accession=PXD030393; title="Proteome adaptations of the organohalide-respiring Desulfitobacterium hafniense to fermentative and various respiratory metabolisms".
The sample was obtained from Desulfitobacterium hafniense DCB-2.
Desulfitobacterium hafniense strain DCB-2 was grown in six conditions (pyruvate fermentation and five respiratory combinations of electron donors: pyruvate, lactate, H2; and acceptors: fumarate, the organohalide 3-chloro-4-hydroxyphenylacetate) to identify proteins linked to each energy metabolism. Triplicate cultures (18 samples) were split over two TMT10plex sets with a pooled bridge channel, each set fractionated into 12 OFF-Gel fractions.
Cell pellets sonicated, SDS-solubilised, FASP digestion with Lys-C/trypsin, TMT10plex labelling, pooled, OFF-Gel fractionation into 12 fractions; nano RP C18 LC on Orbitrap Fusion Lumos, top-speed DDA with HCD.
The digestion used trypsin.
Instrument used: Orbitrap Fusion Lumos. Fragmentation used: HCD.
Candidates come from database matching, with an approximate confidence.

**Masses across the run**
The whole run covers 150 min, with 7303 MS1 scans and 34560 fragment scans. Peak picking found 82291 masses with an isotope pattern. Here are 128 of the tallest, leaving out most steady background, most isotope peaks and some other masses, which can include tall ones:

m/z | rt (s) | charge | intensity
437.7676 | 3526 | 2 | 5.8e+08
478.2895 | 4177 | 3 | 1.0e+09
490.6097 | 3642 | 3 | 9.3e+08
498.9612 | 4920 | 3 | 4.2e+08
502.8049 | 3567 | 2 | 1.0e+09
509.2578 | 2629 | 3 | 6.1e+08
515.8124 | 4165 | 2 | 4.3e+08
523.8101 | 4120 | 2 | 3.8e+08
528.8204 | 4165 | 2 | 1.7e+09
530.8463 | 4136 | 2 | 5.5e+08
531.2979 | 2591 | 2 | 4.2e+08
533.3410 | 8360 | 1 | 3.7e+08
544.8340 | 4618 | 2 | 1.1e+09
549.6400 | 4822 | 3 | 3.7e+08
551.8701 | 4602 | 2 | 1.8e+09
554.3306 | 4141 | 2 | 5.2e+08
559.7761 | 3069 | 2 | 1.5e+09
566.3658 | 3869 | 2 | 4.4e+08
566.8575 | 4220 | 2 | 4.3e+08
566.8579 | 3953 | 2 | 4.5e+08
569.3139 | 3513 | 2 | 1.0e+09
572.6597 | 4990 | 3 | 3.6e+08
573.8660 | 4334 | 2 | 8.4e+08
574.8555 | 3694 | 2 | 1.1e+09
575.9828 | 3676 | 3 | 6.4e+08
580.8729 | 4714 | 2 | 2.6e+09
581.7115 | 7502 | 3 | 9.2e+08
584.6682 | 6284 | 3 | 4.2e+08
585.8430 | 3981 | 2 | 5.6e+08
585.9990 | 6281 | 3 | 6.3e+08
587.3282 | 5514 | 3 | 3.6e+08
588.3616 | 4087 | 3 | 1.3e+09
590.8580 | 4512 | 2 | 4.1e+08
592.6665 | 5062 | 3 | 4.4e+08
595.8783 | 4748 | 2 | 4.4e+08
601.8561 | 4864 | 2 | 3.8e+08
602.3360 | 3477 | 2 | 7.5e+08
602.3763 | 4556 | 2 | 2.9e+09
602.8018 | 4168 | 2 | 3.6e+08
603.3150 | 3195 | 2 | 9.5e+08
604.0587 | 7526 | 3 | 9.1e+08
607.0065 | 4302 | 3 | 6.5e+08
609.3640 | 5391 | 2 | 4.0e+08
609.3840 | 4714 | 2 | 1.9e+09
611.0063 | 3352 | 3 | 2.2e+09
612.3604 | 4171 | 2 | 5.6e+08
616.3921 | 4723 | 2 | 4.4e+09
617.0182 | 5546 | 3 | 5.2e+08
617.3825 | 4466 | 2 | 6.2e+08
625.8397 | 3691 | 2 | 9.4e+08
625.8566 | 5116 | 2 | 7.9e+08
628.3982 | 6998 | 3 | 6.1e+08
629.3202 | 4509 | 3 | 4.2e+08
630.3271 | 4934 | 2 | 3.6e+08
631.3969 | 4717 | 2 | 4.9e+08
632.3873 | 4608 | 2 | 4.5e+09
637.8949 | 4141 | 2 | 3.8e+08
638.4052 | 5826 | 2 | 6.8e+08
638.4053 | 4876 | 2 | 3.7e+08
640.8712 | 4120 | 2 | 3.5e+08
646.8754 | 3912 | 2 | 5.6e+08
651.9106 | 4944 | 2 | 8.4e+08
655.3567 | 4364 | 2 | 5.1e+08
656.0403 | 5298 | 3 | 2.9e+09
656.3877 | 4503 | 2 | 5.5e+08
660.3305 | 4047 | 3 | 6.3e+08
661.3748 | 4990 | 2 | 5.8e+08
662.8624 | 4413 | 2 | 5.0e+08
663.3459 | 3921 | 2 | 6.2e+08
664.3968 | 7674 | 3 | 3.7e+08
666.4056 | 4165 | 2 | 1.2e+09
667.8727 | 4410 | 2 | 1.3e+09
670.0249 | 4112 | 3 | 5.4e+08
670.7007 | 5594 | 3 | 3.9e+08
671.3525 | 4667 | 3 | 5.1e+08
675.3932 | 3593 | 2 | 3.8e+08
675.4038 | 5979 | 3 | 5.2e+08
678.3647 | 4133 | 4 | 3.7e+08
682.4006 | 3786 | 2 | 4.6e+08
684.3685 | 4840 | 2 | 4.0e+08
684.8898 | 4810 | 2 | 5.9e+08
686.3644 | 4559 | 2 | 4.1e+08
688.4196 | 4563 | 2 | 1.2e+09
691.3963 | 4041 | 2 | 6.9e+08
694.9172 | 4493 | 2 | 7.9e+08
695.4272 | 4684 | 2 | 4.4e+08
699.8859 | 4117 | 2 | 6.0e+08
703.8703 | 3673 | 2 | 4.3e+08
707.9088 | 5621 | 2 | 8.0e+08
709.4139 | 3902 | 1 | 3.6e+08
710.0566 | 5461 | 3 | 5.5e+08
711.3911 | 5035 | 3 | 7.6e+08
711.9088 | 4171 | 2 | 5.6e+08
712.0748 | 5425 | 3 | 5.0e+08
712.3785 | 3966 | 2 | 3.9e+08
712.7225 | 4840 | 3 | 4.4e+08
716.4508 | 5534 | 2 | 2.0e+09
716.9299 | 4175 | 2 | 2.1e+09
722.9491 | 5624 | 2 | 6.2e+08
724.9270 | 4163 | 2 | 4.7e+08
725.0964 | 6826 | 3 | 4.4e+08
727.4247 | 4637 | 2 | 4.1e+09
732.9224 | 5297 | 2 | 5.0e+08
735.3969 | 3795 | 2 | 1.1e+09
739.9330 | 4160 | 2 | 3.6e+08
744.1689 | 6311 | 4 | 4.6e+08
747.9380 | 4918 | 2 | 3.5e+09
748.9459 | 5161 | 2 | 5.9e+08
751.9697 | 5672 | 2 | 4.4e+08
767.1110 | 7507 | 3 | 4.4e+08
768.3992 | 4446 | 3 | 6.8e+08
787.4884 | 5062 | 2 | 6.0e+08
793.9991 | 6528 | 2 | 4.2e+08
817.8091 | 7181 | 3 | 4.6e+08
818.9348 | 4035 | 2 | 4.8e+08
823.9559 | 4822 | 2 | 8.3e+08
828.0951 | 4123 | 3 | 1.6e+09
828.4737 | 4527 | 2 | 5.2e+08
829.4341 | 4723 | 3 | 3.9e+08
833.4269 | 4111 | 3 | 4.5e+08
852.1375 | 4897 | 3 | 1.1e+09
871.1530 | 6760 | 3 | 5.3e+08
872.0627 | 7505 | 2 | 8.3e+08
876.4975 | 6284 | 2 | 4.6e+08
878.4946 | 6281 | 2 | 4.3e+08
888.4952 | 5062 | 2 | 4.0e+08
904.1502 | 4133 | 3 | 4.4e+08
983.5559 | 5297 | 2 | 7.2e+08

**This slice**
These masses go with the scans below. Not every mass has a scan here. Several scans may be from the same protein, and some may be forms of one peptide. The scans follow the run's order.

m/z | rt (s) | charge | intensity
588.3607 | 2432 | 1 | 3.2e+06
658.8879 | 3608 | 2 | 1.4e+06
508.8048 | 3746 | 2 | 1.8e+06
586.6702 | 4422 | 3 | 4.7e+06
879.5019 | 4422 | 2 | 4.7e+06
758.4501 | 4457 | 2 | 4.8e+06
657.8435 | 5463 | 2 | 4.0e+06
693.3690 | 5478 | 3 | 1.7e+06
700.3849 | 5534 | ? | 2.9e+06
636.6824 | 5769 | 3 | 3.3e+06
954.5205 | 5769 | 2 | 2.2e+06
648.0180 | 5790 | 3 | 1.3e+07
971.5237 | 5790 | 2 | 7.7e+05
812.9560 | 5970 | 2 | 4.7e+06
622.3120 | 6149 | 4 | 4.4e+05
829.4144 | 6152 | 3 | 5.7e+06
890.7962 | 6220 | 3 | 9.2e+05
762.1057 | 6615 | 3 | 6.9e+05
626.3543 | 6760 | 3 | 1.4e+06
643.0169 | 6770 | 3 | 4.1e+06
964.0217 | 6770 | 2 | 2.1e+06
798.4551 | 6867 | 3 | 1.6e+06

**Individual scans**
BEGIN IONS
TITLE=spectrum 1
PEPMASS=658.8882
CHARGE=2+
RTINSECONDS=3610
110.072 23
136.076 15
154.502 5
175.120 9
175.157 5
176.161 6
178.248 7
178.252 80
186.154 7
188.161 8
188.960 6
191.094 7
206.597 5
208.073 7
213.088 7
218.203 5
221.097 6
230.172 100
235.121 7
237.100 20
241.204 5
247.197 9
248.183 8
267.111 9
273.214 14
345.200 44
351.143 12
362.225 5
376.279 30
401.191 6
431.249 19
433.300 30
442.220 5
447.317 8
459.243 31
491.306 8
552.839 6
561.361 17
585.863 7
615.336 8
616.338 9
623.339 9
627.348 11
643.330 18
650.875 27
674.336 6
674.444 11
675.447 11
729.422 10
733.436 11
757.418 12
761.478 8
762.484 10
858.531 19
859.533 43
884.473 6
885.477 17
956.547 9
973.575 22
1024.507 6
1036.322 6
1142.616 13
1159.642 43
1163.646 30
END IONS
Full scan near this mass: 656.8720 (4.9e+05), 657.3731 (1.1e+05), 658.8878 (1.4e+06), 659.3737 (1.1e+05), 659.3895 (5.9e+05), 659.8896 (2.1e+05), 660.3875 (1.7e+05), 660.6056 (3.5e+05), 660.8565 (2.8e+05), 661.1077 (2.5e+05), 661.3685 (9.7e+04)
Fragment assignments:
- tag ion, 230.172
- b(1), 345.200
- b(2), 459.243
- y(1), 376.279
- y(2), 433.300
- y(6), 858.531
- a(2), 431.249
- b(4), 643.330
- y(3), 561.361
- y(4), 674.444
- y(5), 761.478
- a(4), 615.336
- b(6), 884.473
- b(2)-NH3, 442.220
Interpretation: [TMT6plex]-DNPSLQGK[TMT6plex]
Chance of being right: 0.99
Source protein: Aminotransferase class I and II (Dhaf_2948, B8FYP8)

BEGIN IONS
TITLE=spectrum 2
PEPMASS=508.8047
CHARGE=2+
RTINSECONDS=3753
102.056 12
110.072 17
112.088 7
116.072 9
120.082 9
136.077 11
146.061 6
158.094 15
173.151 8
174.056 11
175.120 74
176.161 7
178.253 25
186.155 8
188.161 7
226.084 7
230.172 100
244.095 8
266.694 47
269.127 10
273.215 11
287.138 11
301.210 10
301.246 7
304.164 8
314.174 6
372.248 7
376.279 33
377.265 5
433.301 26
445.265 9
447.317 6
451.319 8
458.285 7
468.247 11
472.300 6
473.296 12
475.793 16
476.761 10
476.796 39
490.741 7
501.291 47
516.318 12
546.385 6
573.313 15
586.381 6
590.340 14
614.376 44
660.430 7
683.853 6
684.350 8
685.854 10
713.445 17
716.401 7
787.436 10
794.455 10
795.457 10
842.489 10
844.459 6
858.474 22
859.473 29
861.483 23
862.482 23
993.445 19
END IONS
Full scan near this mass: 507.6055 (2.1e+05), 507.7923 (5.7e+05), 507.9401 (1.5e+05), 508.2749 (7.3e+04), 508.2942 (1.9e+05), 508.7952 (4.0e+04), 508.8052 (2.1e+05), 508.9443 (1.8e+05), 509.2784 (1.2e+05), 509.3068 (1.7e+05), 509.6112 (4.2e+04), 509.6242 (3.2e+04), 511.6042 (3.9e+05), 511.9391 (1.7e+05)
Fragment assignments:
- tag ion, 230.172
- y(1), 175.120
- b(3), 501.291
- b(4), 614.376
- b(5), 713.445
- y(1)-NH3, 158.094
- y(4), 516.318
- imm E, 102.056
- a(3), 473.296
- a(1), 273.215
- y(2)-NH3, 287.138
- b(1), 301.210
- b(6), 842.489
- y(2), 304.164
- b(2), 372.248
- y(6), 716.401
- imm R-NH3, 112.088
- a(4), 586.381
- AEL internal, 314.174
Interpretation: [TMT6plex]-AAELVER
Chance of being right: 0.99
Source protein: Creatininase (Dhaf_2052, B8FRV1)

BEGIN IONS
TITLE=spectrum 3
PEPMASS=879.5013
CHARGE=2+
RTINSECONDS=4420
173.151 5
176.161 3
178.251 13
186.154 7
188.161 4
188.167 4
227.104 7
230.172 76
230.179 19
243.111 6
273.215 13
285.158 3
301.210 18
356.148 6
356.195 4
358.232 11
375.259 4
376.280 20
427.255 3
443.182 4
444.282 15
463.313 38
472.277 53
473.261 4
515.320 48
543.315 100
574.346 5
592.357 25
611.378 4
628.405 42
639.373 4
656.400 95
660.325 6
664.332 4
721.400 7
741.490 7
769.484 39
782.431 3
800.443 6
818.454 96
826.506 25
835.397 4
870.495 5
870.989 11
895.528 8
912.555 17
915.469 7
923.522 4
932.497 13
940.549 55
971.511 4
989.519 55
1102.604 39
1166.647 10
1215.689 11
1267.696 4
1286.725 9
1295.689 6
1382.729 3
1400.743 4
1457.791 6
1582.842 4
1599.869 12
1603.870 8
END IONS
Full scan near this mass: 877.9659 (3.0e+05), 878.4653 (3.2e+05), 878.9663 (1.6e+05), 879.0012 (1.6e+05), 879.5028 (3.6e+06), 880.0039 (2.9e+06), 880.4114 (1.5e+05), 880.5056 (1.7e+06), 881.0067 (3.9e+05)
Fragment assignments:
- b(4), 543.315
- y(5), 818.454
- b(5), 656.400
- tag ion, 230.172
- y(7), 989.519
- b(8), 940.549
- b(3), 472.277
- a(4), 515.320
- a(5), 628.405
- y(8), 1102.604
- b(6), 769.484
- y(2), 463.313
- y(3), 592.357
- b(7), 826.506
- y(1), 376.280
- b(1), 301.210
- a(8), 912.555
- a(3), 444.282
- y(6), 932.497
- a(1), 273.215
- b(2), 358.232
- precursor-NH3++, 870.989
- y(9), 1215.689
- b(10), 1166.647
- y(10), 1286.725
- a(6), 741.490
- y(4), 721.400
- y(6)-NH3, 915.469
- PE internal, 227.104
- b(11), 1295.689
- y(12), 1457.791
- y(5)-H2O, 800.443
- PEE internal, 356.148
- GNA internal, 243.111
- precursor-H2O++, 870.495
- y(3)-H2O, 574.346
- b(8)-NH3, 923.522
- y(7)-H2O, 971.511
- b(5)-NH3, 639.373
- a(11), 1267.696
- GNAI internal, 356.195
- PEES internal, 443.182
- IGN internal, 285.158
- b(12), 1382.729
Interpretation: [TMT6plex]-AGNAIIGNPEESK[TMT6plex]
Chance of being right: 0.99
Source protein: Diaminopimelate decarboxylase (lysA, B8G0D4)

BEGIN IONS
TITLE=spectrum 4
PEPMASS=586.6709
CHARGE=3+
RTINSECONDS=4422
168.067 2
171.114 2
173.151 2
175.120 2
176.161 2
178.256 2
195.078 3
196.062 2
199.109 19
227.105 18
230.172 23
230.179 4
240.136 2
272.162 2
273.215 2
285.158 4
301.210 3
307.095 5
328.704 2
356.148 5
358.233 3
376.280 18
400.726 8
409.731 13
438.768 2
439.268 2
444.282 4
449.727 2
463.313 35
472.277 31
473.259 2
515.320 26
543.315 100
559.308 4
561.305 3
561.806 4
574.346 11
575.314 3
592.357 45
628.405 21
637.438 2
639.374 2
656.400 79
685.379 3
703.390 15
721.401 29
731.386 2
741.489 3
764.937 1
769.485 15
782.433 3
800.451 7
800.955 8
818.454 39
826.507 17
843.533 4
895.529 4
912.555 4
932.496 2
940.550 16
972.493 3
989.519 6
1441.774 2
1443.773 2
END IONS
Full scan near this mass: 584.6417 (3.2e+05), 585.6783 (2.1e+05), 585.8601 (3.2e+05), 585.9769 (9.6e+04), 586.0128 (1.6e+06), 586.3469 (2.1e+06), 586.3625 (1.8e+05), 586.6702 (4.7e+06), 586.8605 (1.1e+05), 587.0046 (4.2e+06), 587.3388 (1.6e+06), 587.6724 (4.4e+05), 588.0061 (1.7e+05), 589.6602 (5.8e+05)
The same neutral mass as scan 3, at another charge and at about the same time. The peaks in common include that scan's b(8), y(1), y(2), y(3), y(4), y(5), y(6) and y(7).
Fragment assignments:
- b(4), 543.315
- b(5), 656.400
- y(3), 592.357
- y(5), 818.454
- y(2), 463.313
- b(3), 472.277
- y(4), 721.401
- a(4), 515.320
- tag ion, 230.172
- a(5), 628.405
- PE-CO internal, 199.109
- PE internal, 227.105
- y(1), 376.280
- b(7), 826.507
- b(8), 940.550
- y(4)-H2O, 703.390
- b(6), 769.485
- y(5)++, 409.731
- y(3)-H2O, 574.346
- y(5)-H2O++, 400.726
- y(5)-H2O, 800.451
- y(7), 989.519
- PEE internal, 356.148
- a(3), 444.282
- a(8), 912.555
- IGN internal, 285.158
- b(1), 301.210
- b(2), 358.233
- y(7)-NH3, 972.493
- a(6), 741.489
- y(6), 932.496
- a(1), 273.215
- IG internal, 171.114
- b(5)-NH3, 639.374
Interpretation: [TMT6plex]-AGNAIIGNPEESK[TMT6plex]
Chance of being right: 0.99
Source protein: Diaminopimelate decarboxylase (lysA, B8G0D4)

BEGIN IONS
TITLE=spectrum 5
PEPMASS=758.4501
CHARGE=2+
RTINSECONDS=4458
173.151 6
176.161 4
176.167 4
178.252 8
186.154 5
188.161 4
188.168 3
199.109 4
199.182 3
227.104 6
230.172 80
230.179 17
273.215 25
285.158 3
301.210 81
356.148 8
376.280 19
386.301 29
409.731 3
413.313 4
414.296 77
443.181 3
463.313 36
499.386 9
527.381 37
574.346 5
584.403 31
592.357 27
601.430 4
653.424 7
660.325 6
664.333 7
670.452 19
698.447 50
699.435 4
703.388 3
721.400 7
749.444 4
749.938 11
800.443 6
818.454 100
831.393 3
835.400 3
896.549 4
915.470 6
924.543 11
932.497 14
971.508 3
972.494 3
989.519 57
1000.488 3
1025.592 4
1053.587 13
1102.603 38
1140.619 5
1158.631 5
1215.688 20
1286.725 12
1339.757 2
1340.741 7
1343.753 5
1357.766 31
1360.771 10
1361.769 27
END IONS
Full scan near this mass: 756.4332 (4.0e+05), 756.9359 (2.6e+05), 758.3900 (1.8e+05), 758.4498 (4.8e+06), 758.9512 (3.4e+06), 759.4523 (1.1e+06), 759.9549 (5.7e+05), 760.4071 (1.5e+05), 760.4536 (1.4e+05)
Against scan 3, the neutral mass is about 242.10 Da lighter. The peaks in common include that scan's y(2), y(3), y(4), y(5), y(6), y(7), y(8) and y(9). Shifted by that mass: scan 3's b(5) to 414.296 (b(2) here), b(6) to 527.381 (b(3) here), b(7) to 584.403 (b(4) here), b(8) to 698.447 (b(5) here), b(10) to 924.543 (b(7) here).
Fragment assignments:
- y(5), 818.454
- b(1), 301.210
- tag ion, 230.172
- b(2), 414.296
- y(7), 989.519
- b(5), 698.447
- y(8), 1102.603
- b(3), 527.381
- y(2), 463.313
- b(4), 584.403
- a(2), 386.301
- y(3), 592.357
- a(1), 273.215
- y(9), 1215.688
- a(5), 670.452
- y(1), 376.280
- y(6), 932.497
- b(8), 1053.587
- precursor-NH3++, 749.938
- b(7), 924.543
- a(3), 499.386
- PEE internal, 356.148
- y(4), 721.400
- y(6)-NH3, 915.470
- PE internal, 227.104
- y(5)-H2O, 800.443
- b(9), 1140.619
- y(3)-H2O, 574.346
- a(7), 896.549
- precursor-H2O++, 749.444
- a(8), 1025.592
- PE-CO internal, 199.109
- IGN internal, 285.158
- y(7)-H2O, 971.508
- y(4)-H2O, 703.388
- PEES internal, 443.181
- y(7)-NH3, 972.494
- y(5)++, 409.731
Interpretation: [TMT6plex]-AIIGNPEESK[TMT6plex]
Chance of being right: 0.99
Source protein: Diaminopimelate decarboxylase (lysA, B8G0D4)

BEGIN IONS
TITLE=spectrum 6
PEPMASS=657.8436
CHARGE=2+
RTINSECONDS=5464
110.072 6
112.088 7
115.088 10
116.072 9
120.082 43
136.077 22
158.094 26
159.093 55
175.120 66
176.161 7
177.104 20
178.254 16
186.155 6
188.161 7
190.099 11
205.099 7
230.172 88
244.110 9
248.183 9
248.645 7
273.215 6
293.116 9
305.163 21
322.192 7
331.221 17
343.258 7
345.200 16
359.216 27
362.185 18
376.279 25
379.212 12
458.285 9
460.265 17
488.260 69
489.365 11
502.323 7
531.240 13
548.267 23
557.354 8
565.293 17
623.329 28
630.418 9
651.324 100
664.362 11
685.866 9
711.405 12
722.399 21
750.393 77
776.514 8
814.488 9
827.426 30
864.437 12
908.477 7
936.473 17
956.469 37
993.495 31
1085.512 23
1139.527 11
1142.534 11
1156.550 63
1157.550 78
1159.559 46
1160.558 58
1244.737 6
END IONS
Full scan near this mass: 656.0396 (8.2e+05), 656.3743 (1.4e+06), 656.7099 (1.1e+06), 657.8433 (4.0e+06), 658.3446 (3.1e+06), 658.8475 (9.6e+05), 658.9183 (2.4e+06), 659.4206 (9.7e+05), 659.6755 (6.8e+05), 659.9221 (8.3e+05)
Fragment assignments:
- b(3), 651.324
- tag ion, 230.172
- b(4), 750.393
- b(2), 488.260
- y(1), 175.120
- imm W, 159.093
- imm F, 120.082
- y(7), 956.469
- b(6), 993.495
- y(6), 827.426
- a(3), 623.329
- b(1), 359.216
- y(1)-NH3, 158.094
- y(4)-NH3, 548.267
- imm Y, 136.077
- a(4), 722.399
- y(2)-NH3, 305.163
- GF-CO internal, 177.104
- y(3)-NH3, 362.185
- y(4), 565.293
- a(2), 460.265
- a(1), 331.221
- b(5), 936.473
- y(3), 379.212
- y(5), 664.362
- EY internal, 293.116
- WG internal, 244.110
- y(2), 322.192
- GF internal, 205.099
- imm R-NH3, 112.088
- a(5), 908.477
Interpretation: [TMT6plex]-EEYVWGFR
Chance of being right: 0.99
Source protein: Aminotransferase class I and II (Dhaf_2948, B8FYP8)

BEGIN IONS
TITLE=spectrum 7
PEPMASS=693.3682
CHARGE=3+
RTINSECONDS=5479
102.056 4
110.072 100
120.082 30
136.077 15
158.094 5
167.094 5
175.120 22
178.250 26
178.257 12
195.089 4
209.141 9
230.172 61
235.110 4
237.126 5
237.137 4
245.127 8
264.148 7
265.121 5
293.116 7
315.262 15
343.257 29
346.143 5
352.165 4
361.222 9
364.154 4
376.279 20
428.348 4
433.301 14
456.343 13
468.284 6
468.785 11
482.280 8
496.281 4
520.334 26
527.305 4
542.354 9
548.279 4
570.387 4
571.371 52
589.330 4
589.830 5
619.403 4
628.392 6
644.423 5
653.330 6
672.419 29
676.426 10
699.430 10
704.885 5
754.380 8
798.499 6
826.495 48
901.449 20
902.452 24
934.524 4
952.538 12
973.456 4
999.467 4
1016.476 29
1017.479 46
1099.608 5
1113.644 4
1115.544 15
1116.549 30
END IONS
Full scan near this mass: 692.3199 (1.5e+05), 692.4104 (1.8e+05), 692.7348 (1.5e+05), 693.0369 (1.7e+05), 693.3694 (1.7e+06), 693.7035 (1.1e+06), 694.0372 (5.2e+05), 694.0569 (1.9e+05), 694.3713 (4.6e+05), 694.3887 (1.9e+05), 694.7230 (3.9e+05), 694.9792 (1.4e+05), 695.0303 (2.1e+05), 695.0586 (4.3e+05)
Fragment assignments:
- imm H, 110.072
- tag ion, 230.172
- b(3), 571.371
- b(6), 826.495
- imm F, 120.082
- y(8), 1016.476
- b(1), 343.257
- b(4), 672.419
- y(1), 175.120
- y(7), 901.449
- y(9), 1115.544
- imm Y, 136.077
- a(1), 315.262
- b(2), 456.343
- HV-CO internal, 209.141
- y(3), 361.222
- y(6), 754.380
- y(2)-NH3, 245.127
- b(7)++, 482.280
- YE internal, 293.116
- a(6), 798.499
- y(5), 653.330
- DFT-H2O internal, 346.143
- TY internal, 265.121
- b(9)++ isotope, 589.830
- y(4)-NH3++, 237.126
- y(1)-NH3, 158.094
- GH-CO internal, 167.094
- a(4), 644.423
- imm E, 102.056
- b(9)++, 589.330
- GH internal, 195.089
- HV internal, 237.137
- DFT internal, 364.154
- a(2), 428.348
- HVD internal, 352.165
Interpretation: [TMT6plex]-LIDTPGHVDFTYEVSR
Chance of being right: 0.99
Source protein: Elongation factor 4 (lepA, B8FUP2)

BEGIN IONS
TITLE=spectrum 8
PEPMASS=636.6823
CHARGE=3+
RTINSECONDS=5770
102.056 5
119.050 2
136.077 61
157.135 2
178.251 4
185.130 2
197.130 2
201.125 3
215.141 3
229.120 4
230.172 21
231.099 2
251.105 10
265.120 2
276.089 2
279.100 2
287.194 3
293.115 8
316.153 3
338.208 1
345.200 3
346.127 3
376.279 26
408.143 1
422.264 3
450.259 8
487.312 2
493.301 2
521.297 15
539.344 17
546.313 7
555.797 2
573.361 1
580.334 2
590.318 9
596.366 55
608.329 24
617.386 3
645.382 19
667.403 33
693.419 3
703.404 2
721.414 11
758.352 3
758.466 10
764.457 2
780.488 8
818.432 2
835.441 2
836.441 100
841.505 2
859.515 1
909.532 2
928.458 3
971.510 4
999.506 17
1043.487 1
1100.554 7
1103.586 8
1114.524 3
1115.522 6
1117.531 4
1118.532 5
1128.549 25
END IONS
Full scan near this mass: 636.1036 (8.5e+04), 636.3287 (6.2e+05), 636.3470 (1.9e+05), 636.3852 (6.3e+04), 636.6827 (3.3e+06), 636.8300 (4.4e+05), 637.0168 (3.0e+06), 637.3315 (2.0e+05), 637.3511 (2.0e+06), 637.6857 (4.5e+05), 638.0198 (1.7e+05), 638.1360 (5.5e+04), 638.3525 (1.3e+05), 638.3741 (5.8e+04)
Fragment assignments:
- b(6), 836.441
- imm Y, 136.077
- y(3), 596.366
- y(4), 667.403
- y(1), 376.279
- b(8), 1128.549
- b(4), 608.329
- tag ion, 230.172
- y(2), 539.344
- b(7), 999.506
- b(3), 521.297
- b(5), 721.414
- DY-CO internal, 251.105
- b(4)-H2O, 590.318
- b(2), 450.259
- y(5), 780.488
- YE internal, 293.115
- a(8), 1100.554
- imm E, 102.056
- LD internal, 229.120
- a(7), 971.510
- a(5), 693.419
- b(1), 287.194
- a(2), 422.264
- SL internal, 201.125
- SLD internal, 316.153
- a(3), 493.301
- DY internal, 279.100
- a(4), 580.334
- LA-CO internal, 157.135
- b(6)-H2O, 818.432
- LA internal, 185.130
- YE-CO internal, 265.120
- b(5)-H2O, 703.404
- y(6), 909.532
- DYE internal, 408.143
Interpretation: [TMT6plex]-GYASLDYELAGYK[TMT6plex]
Chance of being right: 0.99
Source protein: Elongation factor 4 (lepA, B8FUP2)

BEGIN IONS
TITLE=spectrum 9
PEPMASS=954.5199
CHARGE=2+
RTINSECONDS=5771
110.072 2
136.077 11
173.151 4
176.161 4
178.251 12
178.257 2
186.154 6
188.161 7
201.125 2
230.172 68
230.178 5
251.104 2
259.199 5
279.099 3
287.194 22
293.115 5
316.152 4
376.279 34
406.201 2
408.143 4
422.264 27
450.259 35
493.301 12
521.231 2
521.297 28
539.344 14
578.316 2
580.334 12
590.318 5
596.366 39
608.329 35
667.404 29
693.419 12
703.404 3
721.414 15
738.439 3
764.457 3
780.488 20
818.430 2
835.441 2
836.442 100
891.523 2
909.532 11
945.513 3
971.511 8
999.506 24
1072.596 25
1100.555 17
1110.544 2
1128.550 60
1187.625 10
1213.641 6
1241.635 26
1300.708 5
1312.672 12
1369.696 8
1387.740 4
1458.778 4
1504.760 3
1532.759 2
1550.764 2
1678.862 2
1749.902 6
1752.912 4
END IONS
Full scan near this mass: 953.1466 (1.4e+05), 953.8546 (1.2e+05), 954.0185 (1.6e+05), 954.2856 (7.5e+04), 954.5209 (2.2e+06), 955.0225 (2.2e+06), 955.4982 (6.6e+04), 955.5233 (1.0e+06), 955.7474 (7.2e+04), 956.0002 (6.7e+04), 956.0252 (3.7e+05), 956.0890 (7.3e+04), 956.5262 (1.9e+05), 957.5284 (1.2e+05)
The same neutral mass as scan 8, at another charge and at about the same time. Shared peaks include that scan's b(7), b(8), y(1), y(2), y(3), y(4), y(5) and y(6).
Fragment assignments:
- b(6), 836.442
- tag ion, 230.172
- b(8), 1128.550
- y(3), 596.366
- b(2), 450.259
- b(4), 608.329
- y(1), 376.279
- y(4), 667.404
- b(3), 521.297
- a(2), 422.264
- b(9), 1241.635
- y(7), 1072.596
- b(7), 999.506
- b(1), 287.194
- y(5), 780.488
- a(8), 1100.555
- b(5), 721.414
- y(2), 539.344
- b(10), 1312.672
- a(4), 580.334
- a(3), 493.301
- a(5), 693.419
- imm Y, 136.077
- y(6), 909.532
- y(8), 1187.625
- a(7), 971.511
- b(11), 1369.696
- a(9), 1213.641
- y(9), 1300.708
- b(4)-H2O, 590.318
- a(1), 259.199
- YE internal, 293.115
- y(10), 1387.740
- DYE internal, 408.143
- y(11), 1458.778
- SLD internal, 316.152
- b(5)-H2O, 703.404
- a(12), 1504.760
- precursor-H2O++, 945.513
- DY internal, 279.099
- DY-CO internal, 251.104
- b(6)-H2O, 818.430
- b(12), 1532.759
- b(8)-H2O, 1110.544
- y(6)-H2O, 891.523
- SL internal, 201.125
- LDYE internal, 521.231
- YEL internal, 406.201
Interpretation: [TMT6plex]-GYASLDYELAGYK[TMT6plex]
Chance of being right: 0.99
Source protein: Elongation factor 4 (lepA, B8FUP2)

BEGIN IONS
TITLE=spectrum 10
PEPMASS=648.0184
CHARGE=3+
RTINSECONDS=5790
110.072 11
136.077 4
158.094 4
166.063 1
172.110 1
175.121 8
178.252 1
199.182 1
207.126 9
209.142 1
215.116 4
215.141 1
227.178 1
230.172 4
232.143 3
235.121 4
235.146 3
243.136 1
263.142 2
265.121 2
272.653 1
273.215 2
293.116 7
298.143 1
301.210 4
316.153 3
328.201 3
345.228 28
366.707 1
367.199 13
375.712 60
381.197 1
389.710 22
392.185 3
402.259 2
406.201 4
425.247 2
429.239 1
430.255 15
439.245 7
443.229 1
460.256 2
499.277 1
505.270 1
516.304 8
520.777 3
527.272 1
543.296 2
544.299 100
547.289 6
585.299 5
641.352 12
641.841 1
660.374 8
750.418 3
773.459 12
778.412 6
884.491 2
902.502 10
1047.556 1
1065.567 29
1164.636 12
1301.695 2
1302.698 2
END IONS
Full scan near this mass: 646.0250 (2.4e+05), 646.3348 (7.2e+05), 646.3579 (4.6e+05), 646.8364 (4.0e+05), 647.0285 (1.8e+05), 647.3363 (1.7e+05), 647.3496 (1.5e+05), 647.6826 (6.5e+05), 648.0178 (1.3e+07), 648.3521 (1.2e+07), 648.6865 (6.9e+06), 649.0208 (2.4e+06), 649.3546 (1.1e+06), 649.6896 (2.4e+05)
Fragment assignments:
- b(3), 544.299
- y(9), 1065.567
- y(3), 345.228
- b(5)++, 389.710
- b(2), 430.255
- y(10), 1164.636
- b(4), 641.352
- y(7), 773.459
- imm H, 110.072
- y(8), 902.502
- PH-CO internal, 207.126
- y(6), 660.374
- y(1), 175.121
- a(3), 516.304
- YE internal, 293.116
- b(6)++, 439.245
- y(5), 547.289
- b(5), 778.412
- b(8)++, 585.299
- b(1), 301.210
- imm Y, 136.077
- PH internal, 235.121
- YEL internal, 406.201
- y(1)-NH3, 158.094
- y(2)-NH3, 215.116
- tag ion, 230.172
- LSD internal, 316.153
- b(7)++, 520.777
- a(5), 750.418
- VYE internal, 392.185
- y(3)-NH3, 328.201
- y(2), 232.143
- VY-CO internal, 235.146
- a(2), 402.259
- VY internal, 263.142
- y(8)-H2O, 884.491
- y(4), 460.256
- YE-CO internal, 265.121
- a(1), 273.215
- y(11) isotope, 1302.698
- y(11), 1301.695
- b(9)++, 641.841
- LLSD internal, 429.239
- b(5)-NH3++, 381.197
- y(9)-H2O, 1047.556
- EL internal, 243.136
- b(3)-NH3, 527.272
- LL internal, 227.178
- LL-CO internal, 199.182
- LSD-H2O internal, 298.143
- VYEL internal, 505.270
- EL-CO internal, 215.141
- y(4)-NH3, 443.229
Interpretation: [TMT6plex]-AENPHVYELLSDLGR
Chance of being right: 0.99
Source protein: Aminotransferase class I and II (Dhaf_2948, B8FYP8)

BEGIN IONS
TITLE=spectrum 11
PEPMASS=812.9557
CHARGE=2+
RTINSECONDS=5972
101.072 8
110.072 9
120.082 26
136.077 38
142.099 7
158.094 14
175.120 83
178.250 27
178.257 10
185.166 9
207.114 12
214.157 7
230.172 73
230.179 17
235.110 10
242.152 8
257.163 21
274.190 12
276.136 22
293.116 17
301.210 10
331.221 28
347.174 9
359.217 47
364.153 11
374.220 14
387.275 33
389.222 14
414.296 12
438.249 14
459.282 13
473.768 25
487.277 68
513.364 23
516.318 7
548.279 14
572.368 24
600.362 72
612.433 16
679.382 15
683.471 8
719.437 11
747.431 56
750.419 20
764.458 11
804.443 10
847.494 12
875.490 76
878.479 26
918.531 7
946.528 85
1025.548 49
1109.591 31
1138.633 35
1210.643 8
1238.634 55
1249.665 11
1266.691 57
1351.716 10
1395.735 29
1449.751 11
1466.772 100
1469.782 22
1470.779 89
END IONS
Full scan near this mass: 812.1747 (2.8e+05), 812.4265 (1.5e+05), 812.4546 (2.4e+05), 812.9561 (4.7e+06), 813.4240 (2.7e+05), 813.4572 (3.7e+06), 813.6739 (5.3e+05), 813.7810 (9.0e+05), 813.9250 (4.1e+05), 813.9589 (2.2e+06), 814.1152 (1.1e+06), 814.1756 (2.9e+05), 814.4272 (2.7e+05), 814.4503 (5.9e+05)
Fragment assignments:
- b(6), 946.528
- y(1), 175.120
- b(5), 875.490
- tag ion, 230.172
- b(3), 600.362
- b(2), 487.277
- y(10), 1266.691
- b(4), 747.431
- b(8), 1238.634
- y(8), 1025.548
- b(1), 359.217
- imm Y, 136.077
- y(9), 1138.633
- y(3), 387.275
- b(7), 1109.591
- a(1), 331.221
- y(7), 878.479
- imm F, 120.082
- a(3), 572.368
- FQ internal, 276.136
- y(2)-NH3, 257.163
- y(6), 750.419
- YE internal, 293.116
- y(5), 679.382
- y(1)-NH3, 158.094
- QLF internal, 389.222
- a(2), 459.282
- a(5), 847.494
- y(2), 274.190
- AY-CO internal, 207.114
- AYE internal, 364.153
- a(4), 719.437
- y(10)-NH3, 1249.665
- b(9), 1351.716
- AY internal, 235.110
- precursor-NH3++, 804.443
- FQA internal, 347.174
- imm Q, 101.072
- QL internal, 242.152
- a(8), 1210.643
- y(4), 516.318
- a(6), 918.531
- QL-CO internal, 214.157
Interpretation: [TMT6plex]-EQLFQAYEIVR
Chance of being right: 0.99
Source protein: Diaminopimelate decarboxylase (lysA, B8G0D4)

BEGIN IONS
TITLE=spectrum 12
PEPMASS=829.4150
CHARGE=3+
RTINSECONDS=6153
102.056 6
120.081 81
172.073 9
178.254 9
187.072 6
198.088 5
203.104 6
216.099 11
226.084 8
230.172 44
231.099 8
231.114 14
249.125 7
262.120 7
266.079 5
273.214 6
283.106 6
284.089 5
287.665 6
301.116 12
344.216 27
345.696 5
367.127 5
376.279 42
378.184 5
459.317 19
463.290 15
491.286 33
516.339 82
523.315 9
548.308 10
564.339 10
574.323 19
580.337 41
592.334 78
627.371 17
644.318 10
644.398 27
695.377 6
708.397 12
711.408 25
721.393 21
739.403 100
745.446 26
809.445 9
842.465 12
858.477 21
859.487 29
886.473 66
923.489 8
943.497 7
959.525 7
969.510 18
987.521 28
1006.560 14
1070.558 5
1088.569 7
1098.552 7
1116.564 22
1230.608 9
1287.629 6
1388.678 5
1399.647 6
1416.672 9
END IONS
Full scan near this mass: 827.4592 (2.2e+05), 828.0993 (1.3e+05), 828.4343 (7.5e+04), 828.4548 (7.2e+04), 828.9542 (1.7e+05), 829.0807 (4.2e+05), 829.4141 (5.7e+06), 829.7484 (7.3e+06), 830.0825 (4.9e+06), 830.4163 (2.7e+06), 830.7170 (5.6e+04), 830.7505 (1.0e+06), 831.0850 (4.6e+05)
Fragment assignments:
- b(4), 739.403
- y(3)-CH4SO, 516.339
- imm F, 120.081
- b(3), 592.334
- b(5), 886.473
- tag ion, 230.172
- y(1), 376.279
- y(3), 580.337
- b(2), 491.286
- y(6)-CH4SO, 859.487
- b(6), 987.521
- y(4)-CH4SO, 644.398
- b(1), 344.216
- y(5)-CH4SO, 745.446
- a(4), 711.408
- b(7), 1116.564
- a(5), 858.477
- b(4)-H2O, 721.393
- b(3)-H2O, 574.323
- y(2)-CH4SO, 459.317
- b(6)-H2O, 969.510
- a(2), 463.290
- FT-H2O internal, 231.114
- y(7)-CH4SO, 1006.560
- ENG internal, 301.116
- y(4), 708.397
- NT internal, 216.099
- a(3), 564.339
- b(8), 1230.608
- y(5), 809.445
- b(10), 1416.672
- y(2), 523.315
- NG internal, 172.073
- y(6), 923.489
- TE internal, 231.099
- FN internal, 262.120
- a(6), 959.525
- b(7)-H2O, 1098.552
- a(7), 1088.569
- FT internal, 249.125
- imm E, 102.056
- ENG-H2O internal, 283.106
- b(9), 1287.629
- b(10)-NH3, 1399.647
- GE internal, 187.072
- TE-CO internal, 203.104
- y(7), 1070.558
- a(10), 1388.678
- NT-H2O internal, 198.088
Interpretation: [TMT6plex]-NFTFFTENGEFNTQGM[Oxidation]K[TMT6plex]
Chance of being right: 0.99
Source protein: Aminotransferase class I and II (Dhaf_2948, B8FYP8)

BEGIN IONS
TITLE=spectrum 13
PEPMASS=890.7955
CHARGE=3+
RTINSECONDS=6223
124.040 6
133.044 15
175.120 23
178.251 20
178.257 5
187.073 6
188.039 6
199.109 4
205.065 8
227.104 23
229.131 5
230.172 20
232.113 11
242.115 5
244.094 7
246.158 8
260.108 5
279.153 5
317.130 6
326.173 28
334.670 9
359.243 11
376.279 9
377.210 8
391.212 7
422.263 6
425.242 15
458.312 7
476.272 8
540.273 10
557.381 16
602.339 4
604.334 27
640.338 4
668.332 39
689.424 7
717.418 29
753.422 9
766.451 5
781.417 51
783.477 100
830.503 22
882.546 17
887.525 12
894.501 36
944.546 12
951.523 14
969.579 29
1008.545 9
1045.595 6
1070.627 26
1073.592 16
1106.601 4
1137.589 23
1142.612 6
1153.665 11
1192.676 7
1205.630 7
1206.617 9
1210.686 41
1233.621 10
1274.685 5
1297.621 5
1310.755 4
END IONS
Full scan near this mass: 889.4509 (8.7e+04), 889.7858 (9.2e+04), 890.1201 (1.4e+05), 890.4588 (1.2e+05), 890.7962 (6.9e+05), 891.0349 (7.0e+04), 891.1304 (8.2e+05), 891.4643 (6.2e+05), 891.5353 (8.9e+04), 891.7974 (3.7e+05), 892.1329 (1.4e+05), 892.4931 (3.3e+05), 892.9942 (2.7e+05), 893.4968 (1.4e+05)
Fragment assignments:
- y(7), 783.477
- b(4), 781.417
- y(12)-CH4SO, 1210.686
- b(3), 668.332
- b(5), 894.501
- y(9), 969.579
- b(4)-CH4SO, 717.418
- VPE internal, 326.173
- b(3)-CH4SO, 604.334
- y(10), 1070.627
- b(8), 1137.589
- PE internal, 227.104
- y(1), 175.120
- b(5)-CH4SO, 830.503
- tag ion, 230.172
- y(8), 882.546
- b(8)-CH4SO, 1073.592
- y(5), 557.381
- imm C(cam), 133.044
- VPEV internal, 425.242
- b(6), 951.523
- b(6)-CH4SO, 887.525
- b(7)-CH4SO, 944.546
- C[Carbamidomethyl]V-CO internal, 232.113
- y(3), 359.243
- y(11)-CH4SO, 1153.665
- b(9)-CH4SO, 1233.621
- b(2), 540.273
- b(7), 1008.545
- a(4), 753.422
- GM[Oxidation] internal, 205.065
- b(2)-CH4SO, 476.272
- y(2), 246.158
- b(1), 377.210
- y(4), 458.312
- GGE internal, 244.094
- C[Carbamidomethyl]VG internal, 317.130
- GE internal, 187.073
- y(7)-NH3, 766.451
- b(9), 1297.621
- y(2)-NH3, 229.131
- C[Carbamidomethyl]V internal, 260.108
- y(12), 1274.685
- a(3), 640.338
- PE-CO internal, 199.109
Interpretation: [TMT6plex]-M[Oxidation]YQILGGEC[Carbamidomethyl]VGM[Oxidation]TSVPEVVLAR
Chance of being right: 0.99
Source protein: Probable 6-oxopurine nucleoside phosphorylase (Dhaf_3766, B8FRM2)

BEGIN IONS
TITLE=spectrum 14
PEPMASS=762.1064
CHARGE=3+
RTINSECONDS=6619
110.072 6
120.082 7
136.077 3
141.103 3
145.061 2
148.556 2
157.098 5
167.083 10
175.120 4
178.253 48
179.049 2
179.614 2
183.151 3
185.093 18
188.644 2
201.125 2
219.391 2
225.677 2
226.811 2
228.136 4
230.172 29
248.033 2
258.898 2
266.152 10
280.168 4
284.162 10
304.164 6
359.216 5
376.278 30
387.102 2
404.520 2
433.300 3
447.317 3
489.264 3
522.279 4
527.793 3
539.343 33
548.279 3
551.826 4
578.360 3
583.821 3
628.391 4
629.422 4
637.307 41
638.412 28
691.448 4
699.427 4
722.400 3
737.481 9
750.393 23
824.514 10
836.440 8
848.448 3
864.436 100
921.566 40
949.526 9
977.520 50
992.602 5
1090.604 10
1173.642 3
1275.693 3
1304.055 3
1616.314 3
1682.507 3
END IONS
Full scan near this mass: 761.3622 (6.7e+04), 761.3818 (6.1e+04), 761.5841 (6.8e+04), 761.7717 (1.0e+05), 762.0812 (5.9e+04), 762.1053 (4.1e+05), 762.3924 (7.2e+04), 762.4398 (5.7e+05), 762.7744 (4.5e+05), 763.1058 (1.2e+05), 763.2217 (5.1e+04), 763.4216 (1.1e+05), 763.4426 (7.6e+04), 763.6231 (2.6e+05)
Fragment assignments:
- b(5), 864.436
- b(6), 977.520
- b(3), 637.307
- y(6), 921.566
- y(2), 539.343
- y(1), 376.278
- tag ion, 230.172
- y(3), 638.412
- b(4), 750.393
- PS internal, 185.093
- PSV internal, 284.162
- PSV-H2O internal, 266.152
- b(7), 1090.604
- PS-H2O internal, 167.083
- y(5), 824.514
- y(4), 737.481
- a(6), 949.526
- a(5), 836.440
- b(1), 359.216
- y(7), 992.602
- PS-CO internal, 157.098
- LN internal, 228.136
- b(2), 522.279
- a(4), 722.400
- b(8)-H2O, 1173.642
- imm Y, 136.077
- y(1)++, 188.644
Interpretation: [TMT6plex]-EYDLNLITTAPSVVYK[TMT6plex]
Chance of being right: 0.99
Source protein: Elongation factor 4 (lepA, B8FUP2)

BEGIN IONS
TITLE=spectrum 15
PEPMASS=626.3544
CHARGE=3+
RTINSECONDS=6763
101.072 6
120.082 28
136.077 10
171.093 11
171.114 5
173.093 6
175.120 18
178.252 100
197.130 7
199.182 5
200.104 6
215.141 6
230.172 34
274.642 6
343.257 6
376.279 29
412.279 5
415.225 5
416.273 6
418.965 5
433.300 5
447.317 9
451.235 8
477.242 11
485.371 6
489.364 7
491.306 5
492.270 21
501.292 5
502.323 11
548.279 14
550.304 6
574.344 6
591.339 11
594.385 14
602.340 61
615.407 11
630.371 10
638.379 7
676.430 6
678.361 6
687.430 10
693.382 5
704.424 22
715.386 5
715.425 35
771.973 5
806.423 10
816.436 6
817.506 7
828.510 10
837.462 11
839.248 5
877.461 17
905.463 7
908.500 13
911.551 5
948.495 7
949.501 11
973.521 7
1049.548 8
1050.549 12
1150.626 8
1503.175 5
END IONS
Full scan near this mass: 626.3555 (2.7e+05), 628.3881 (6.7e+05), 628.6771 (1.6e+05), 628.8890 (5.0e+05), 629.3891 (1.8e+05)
Fragment assignments:
- b(4), 602.340
- b(5), 715.425
- tag ion, 230.172
- imm F, 120.082
- y(1), 175.120
- y(7), 877.461
- y(6), 806.423
- b(6), 828.510
- a(5), 687.430
- y(3), 451.235
- y(9), 1049.548
- y(8), 948.495
- y(5), 678.361
- a(4), 574.344
- y(4), 550.304
- imm Q, 101.072
- b(2), 416.273
- b(7)-H2O, 911.551
Interpretation: [TMT6plex]-VSGEIITAAQQVFER
Chance of being right: 0.99
Source protein: Creatininase (Dhaf_2052, B8FRV1)

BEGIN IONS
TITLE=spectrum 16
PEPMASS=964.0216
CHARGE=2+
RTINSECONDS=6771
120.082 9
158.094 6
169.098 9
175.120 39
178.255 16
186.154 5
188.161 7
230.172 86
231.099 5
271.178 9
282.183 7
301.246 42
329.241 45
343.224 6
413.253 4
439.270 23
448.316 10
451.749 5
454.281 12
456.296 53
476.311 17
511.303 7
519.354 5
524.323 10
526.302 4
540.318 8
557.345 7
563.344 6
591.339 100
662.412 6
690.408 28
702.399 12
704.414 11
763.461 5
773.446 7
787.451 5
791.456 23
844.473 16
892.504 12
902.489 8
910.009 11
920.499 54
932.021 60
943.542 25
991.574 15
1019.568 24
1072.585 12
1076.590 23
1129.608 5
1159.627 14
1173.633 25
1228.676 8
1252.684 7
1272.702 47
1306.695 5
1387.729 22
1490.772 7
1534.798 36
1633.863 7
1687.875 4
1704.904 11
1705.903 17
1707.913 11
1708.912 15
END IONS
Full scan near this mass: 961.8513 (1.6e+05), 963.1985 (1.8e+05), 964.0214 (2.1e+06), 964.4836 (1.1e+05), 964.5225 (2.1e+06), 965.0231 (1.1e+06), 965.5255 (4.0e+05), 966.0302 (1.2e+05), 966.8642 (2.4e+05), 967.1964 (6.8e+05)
Fragment assignments:
- b(3), 591.339
- tag ion, 230.172
- precursor-CH4SO++, 932.021
- b(6), 920.499
- y(4), 456.296
- y(12)-CH4SO, 1272.702
- b(1), 329.241
- a(1), 301.246
- y(1), 175.120
- y(14)-CH4SO, 1534.798
- b(4), 690.408
- y(9)-CH4SO, 943.542
- y(11)-CH4SO, 1173.633
- b(7), 1019.568
- b(8), 1076.590
- y(4)-NH3, 439.270
- b(5), 791.456
- y(13)-CH4SO, 1387.729
- b(2), 476.311
- y(8)-CH4SO, 844.473
- a(7), 991.574
- b(9)-CH4SO, 1159.627
- a(6), 892.504
- y(10)-CH4SO, 1072.585
- y(6), 704.414
- a(2), 448.316
- PA internal, 169.098
- y(2)-NH3, 271.178
- imm F, 120.082
- y(5)-NH3, 540.318
- b(6)-H2O, 902.489
- PAL internal, 282.183
- y(5), 557.345
- b(5)-H2O, 773.446
- a(4), 662.412
- a(3), 563.344
- y(1)-NH3, 158.094
- a(5), 763.461
- b(10)-CH4SO, 1306.695
- y(7)-CH4SO, 787.451
- TE internal, 231.099
Interpretation: [TMT6plex]-VFDVTEVGM[Oxidation]FTPALR
Chance of being right: 0.99
Source protein: Elongation factor 4 (lepA, B8FUP2)

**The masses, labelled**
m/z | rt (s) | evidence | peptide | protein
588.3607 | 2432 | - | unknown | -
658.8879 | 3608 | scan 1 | [TMT6plex]-DNPSLQGK[TMT6plex] | Aminotransferase class I and II (B8FYP8)
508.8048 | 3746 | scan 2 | [TMT6plex]-AAELVER | Creatininase (B8FRV1)
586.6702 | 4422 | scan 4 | [TMT6plex]-AGNAIIGNPEESK[TMT6plex] | lysA
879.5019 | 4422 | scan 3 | [TMT6plex]-AGNAIIGNPEESK[TMT6plex] | lysA
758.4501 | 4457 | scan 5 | [TMT6plex]-AIIGNPEESK[TMT6plex] | lysA
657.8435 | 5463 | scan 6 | [TMT6plex]-EEYVWGFR | Aminotransferase class I and II (B8FYP8)
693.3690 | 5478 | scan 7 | [TMT6plex]-LIDTPGHVDFTYEVSR | lepA
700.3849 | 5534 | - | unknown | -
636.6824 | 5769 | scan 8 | [TMT6plex]-GYASLDYELAGYK[TMT6plex] | lepA
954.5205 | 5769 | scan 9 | [TMT6plex]-GYASLDYELAGYK[TMT6plex] | lepA
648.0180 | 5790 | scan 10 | [TMT6plex]-AENPHVYELLSDLGR | Aminotransferase class I and II (B8FYP8)
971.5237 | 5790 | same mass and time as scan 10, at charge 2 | [TMT6plex]-AENPHVYELLSDLGR | Aminotransferase class I and II (B8FYP8)
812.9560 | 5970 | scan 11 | [TMT6plex]-EQLFQAYEIVR | lysA
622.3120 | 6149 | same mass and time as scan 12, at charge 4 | [TMT6plex]-NFTFFTENGEFNTQGM[Oxidation]K[TMT6plex] | Aminotransferase class I and II (B8FYP8)
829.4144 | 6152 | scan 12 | [TMT6plex]-NFTFFTENGEFNTQGM[Oxidation]K[TMT6plex] | Aminotransferase class I and II (B8FYP8)
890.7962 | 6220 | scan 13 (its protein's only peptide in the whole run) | [TMT6plex]-M[Oxidation]YQILGGEC[Carbamidomethyl]VGM[Oxidation]TSVPEVVLAR | Probable 6-oxopurine nucleoside phosphorylase (B8FRM2) (rests on one peptide)
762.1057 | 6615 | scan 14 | [TMT6plex]-EYDLNLITTAPSVVYK[TMT6plex] | lepA
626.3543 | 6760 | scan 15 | [TMT6plex]-VSGEIITAAQQVFER | Creatininase (B8FRV1)
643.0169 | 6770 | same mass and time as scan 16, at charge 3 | [TMT6plex]-VFDVTEVGM[Oxidation]FTPALR | lepA
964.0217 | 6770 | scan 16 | [TMT6plex]-VFDVTEVGM[Oxidation]FTPALR | lepA
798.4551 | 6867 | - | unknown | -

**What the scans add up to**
- Scans 1, 6, 10 and 12: 4 peptides of Aminotransferase class I and II (Dhaf_2948, B8FYP8). These scans cover residues 14-28, 104-111, 164-180 and 272-279 of its 429 residues.
- Scans 2 and 15: 2 peptides of Creatininase (Dhaf_2052, B8FRV1). These scans cover residues 229-250 of its 252 residues.
- Scans 3, 4, 5 and 11: 3 peptides of Diaminopimelate decarboxylase (lysA, B8G0D4). These scans cover residues 149-161 and 167-177 of its 416 residues.
- Scans 7, 8, 9, 14 and 16: 4 peptides of Elongation factor 4 (lepA, B8FUP2). These scans cover residues 79-94, 235-249, 362-377 and 469-481 of its 601 residues.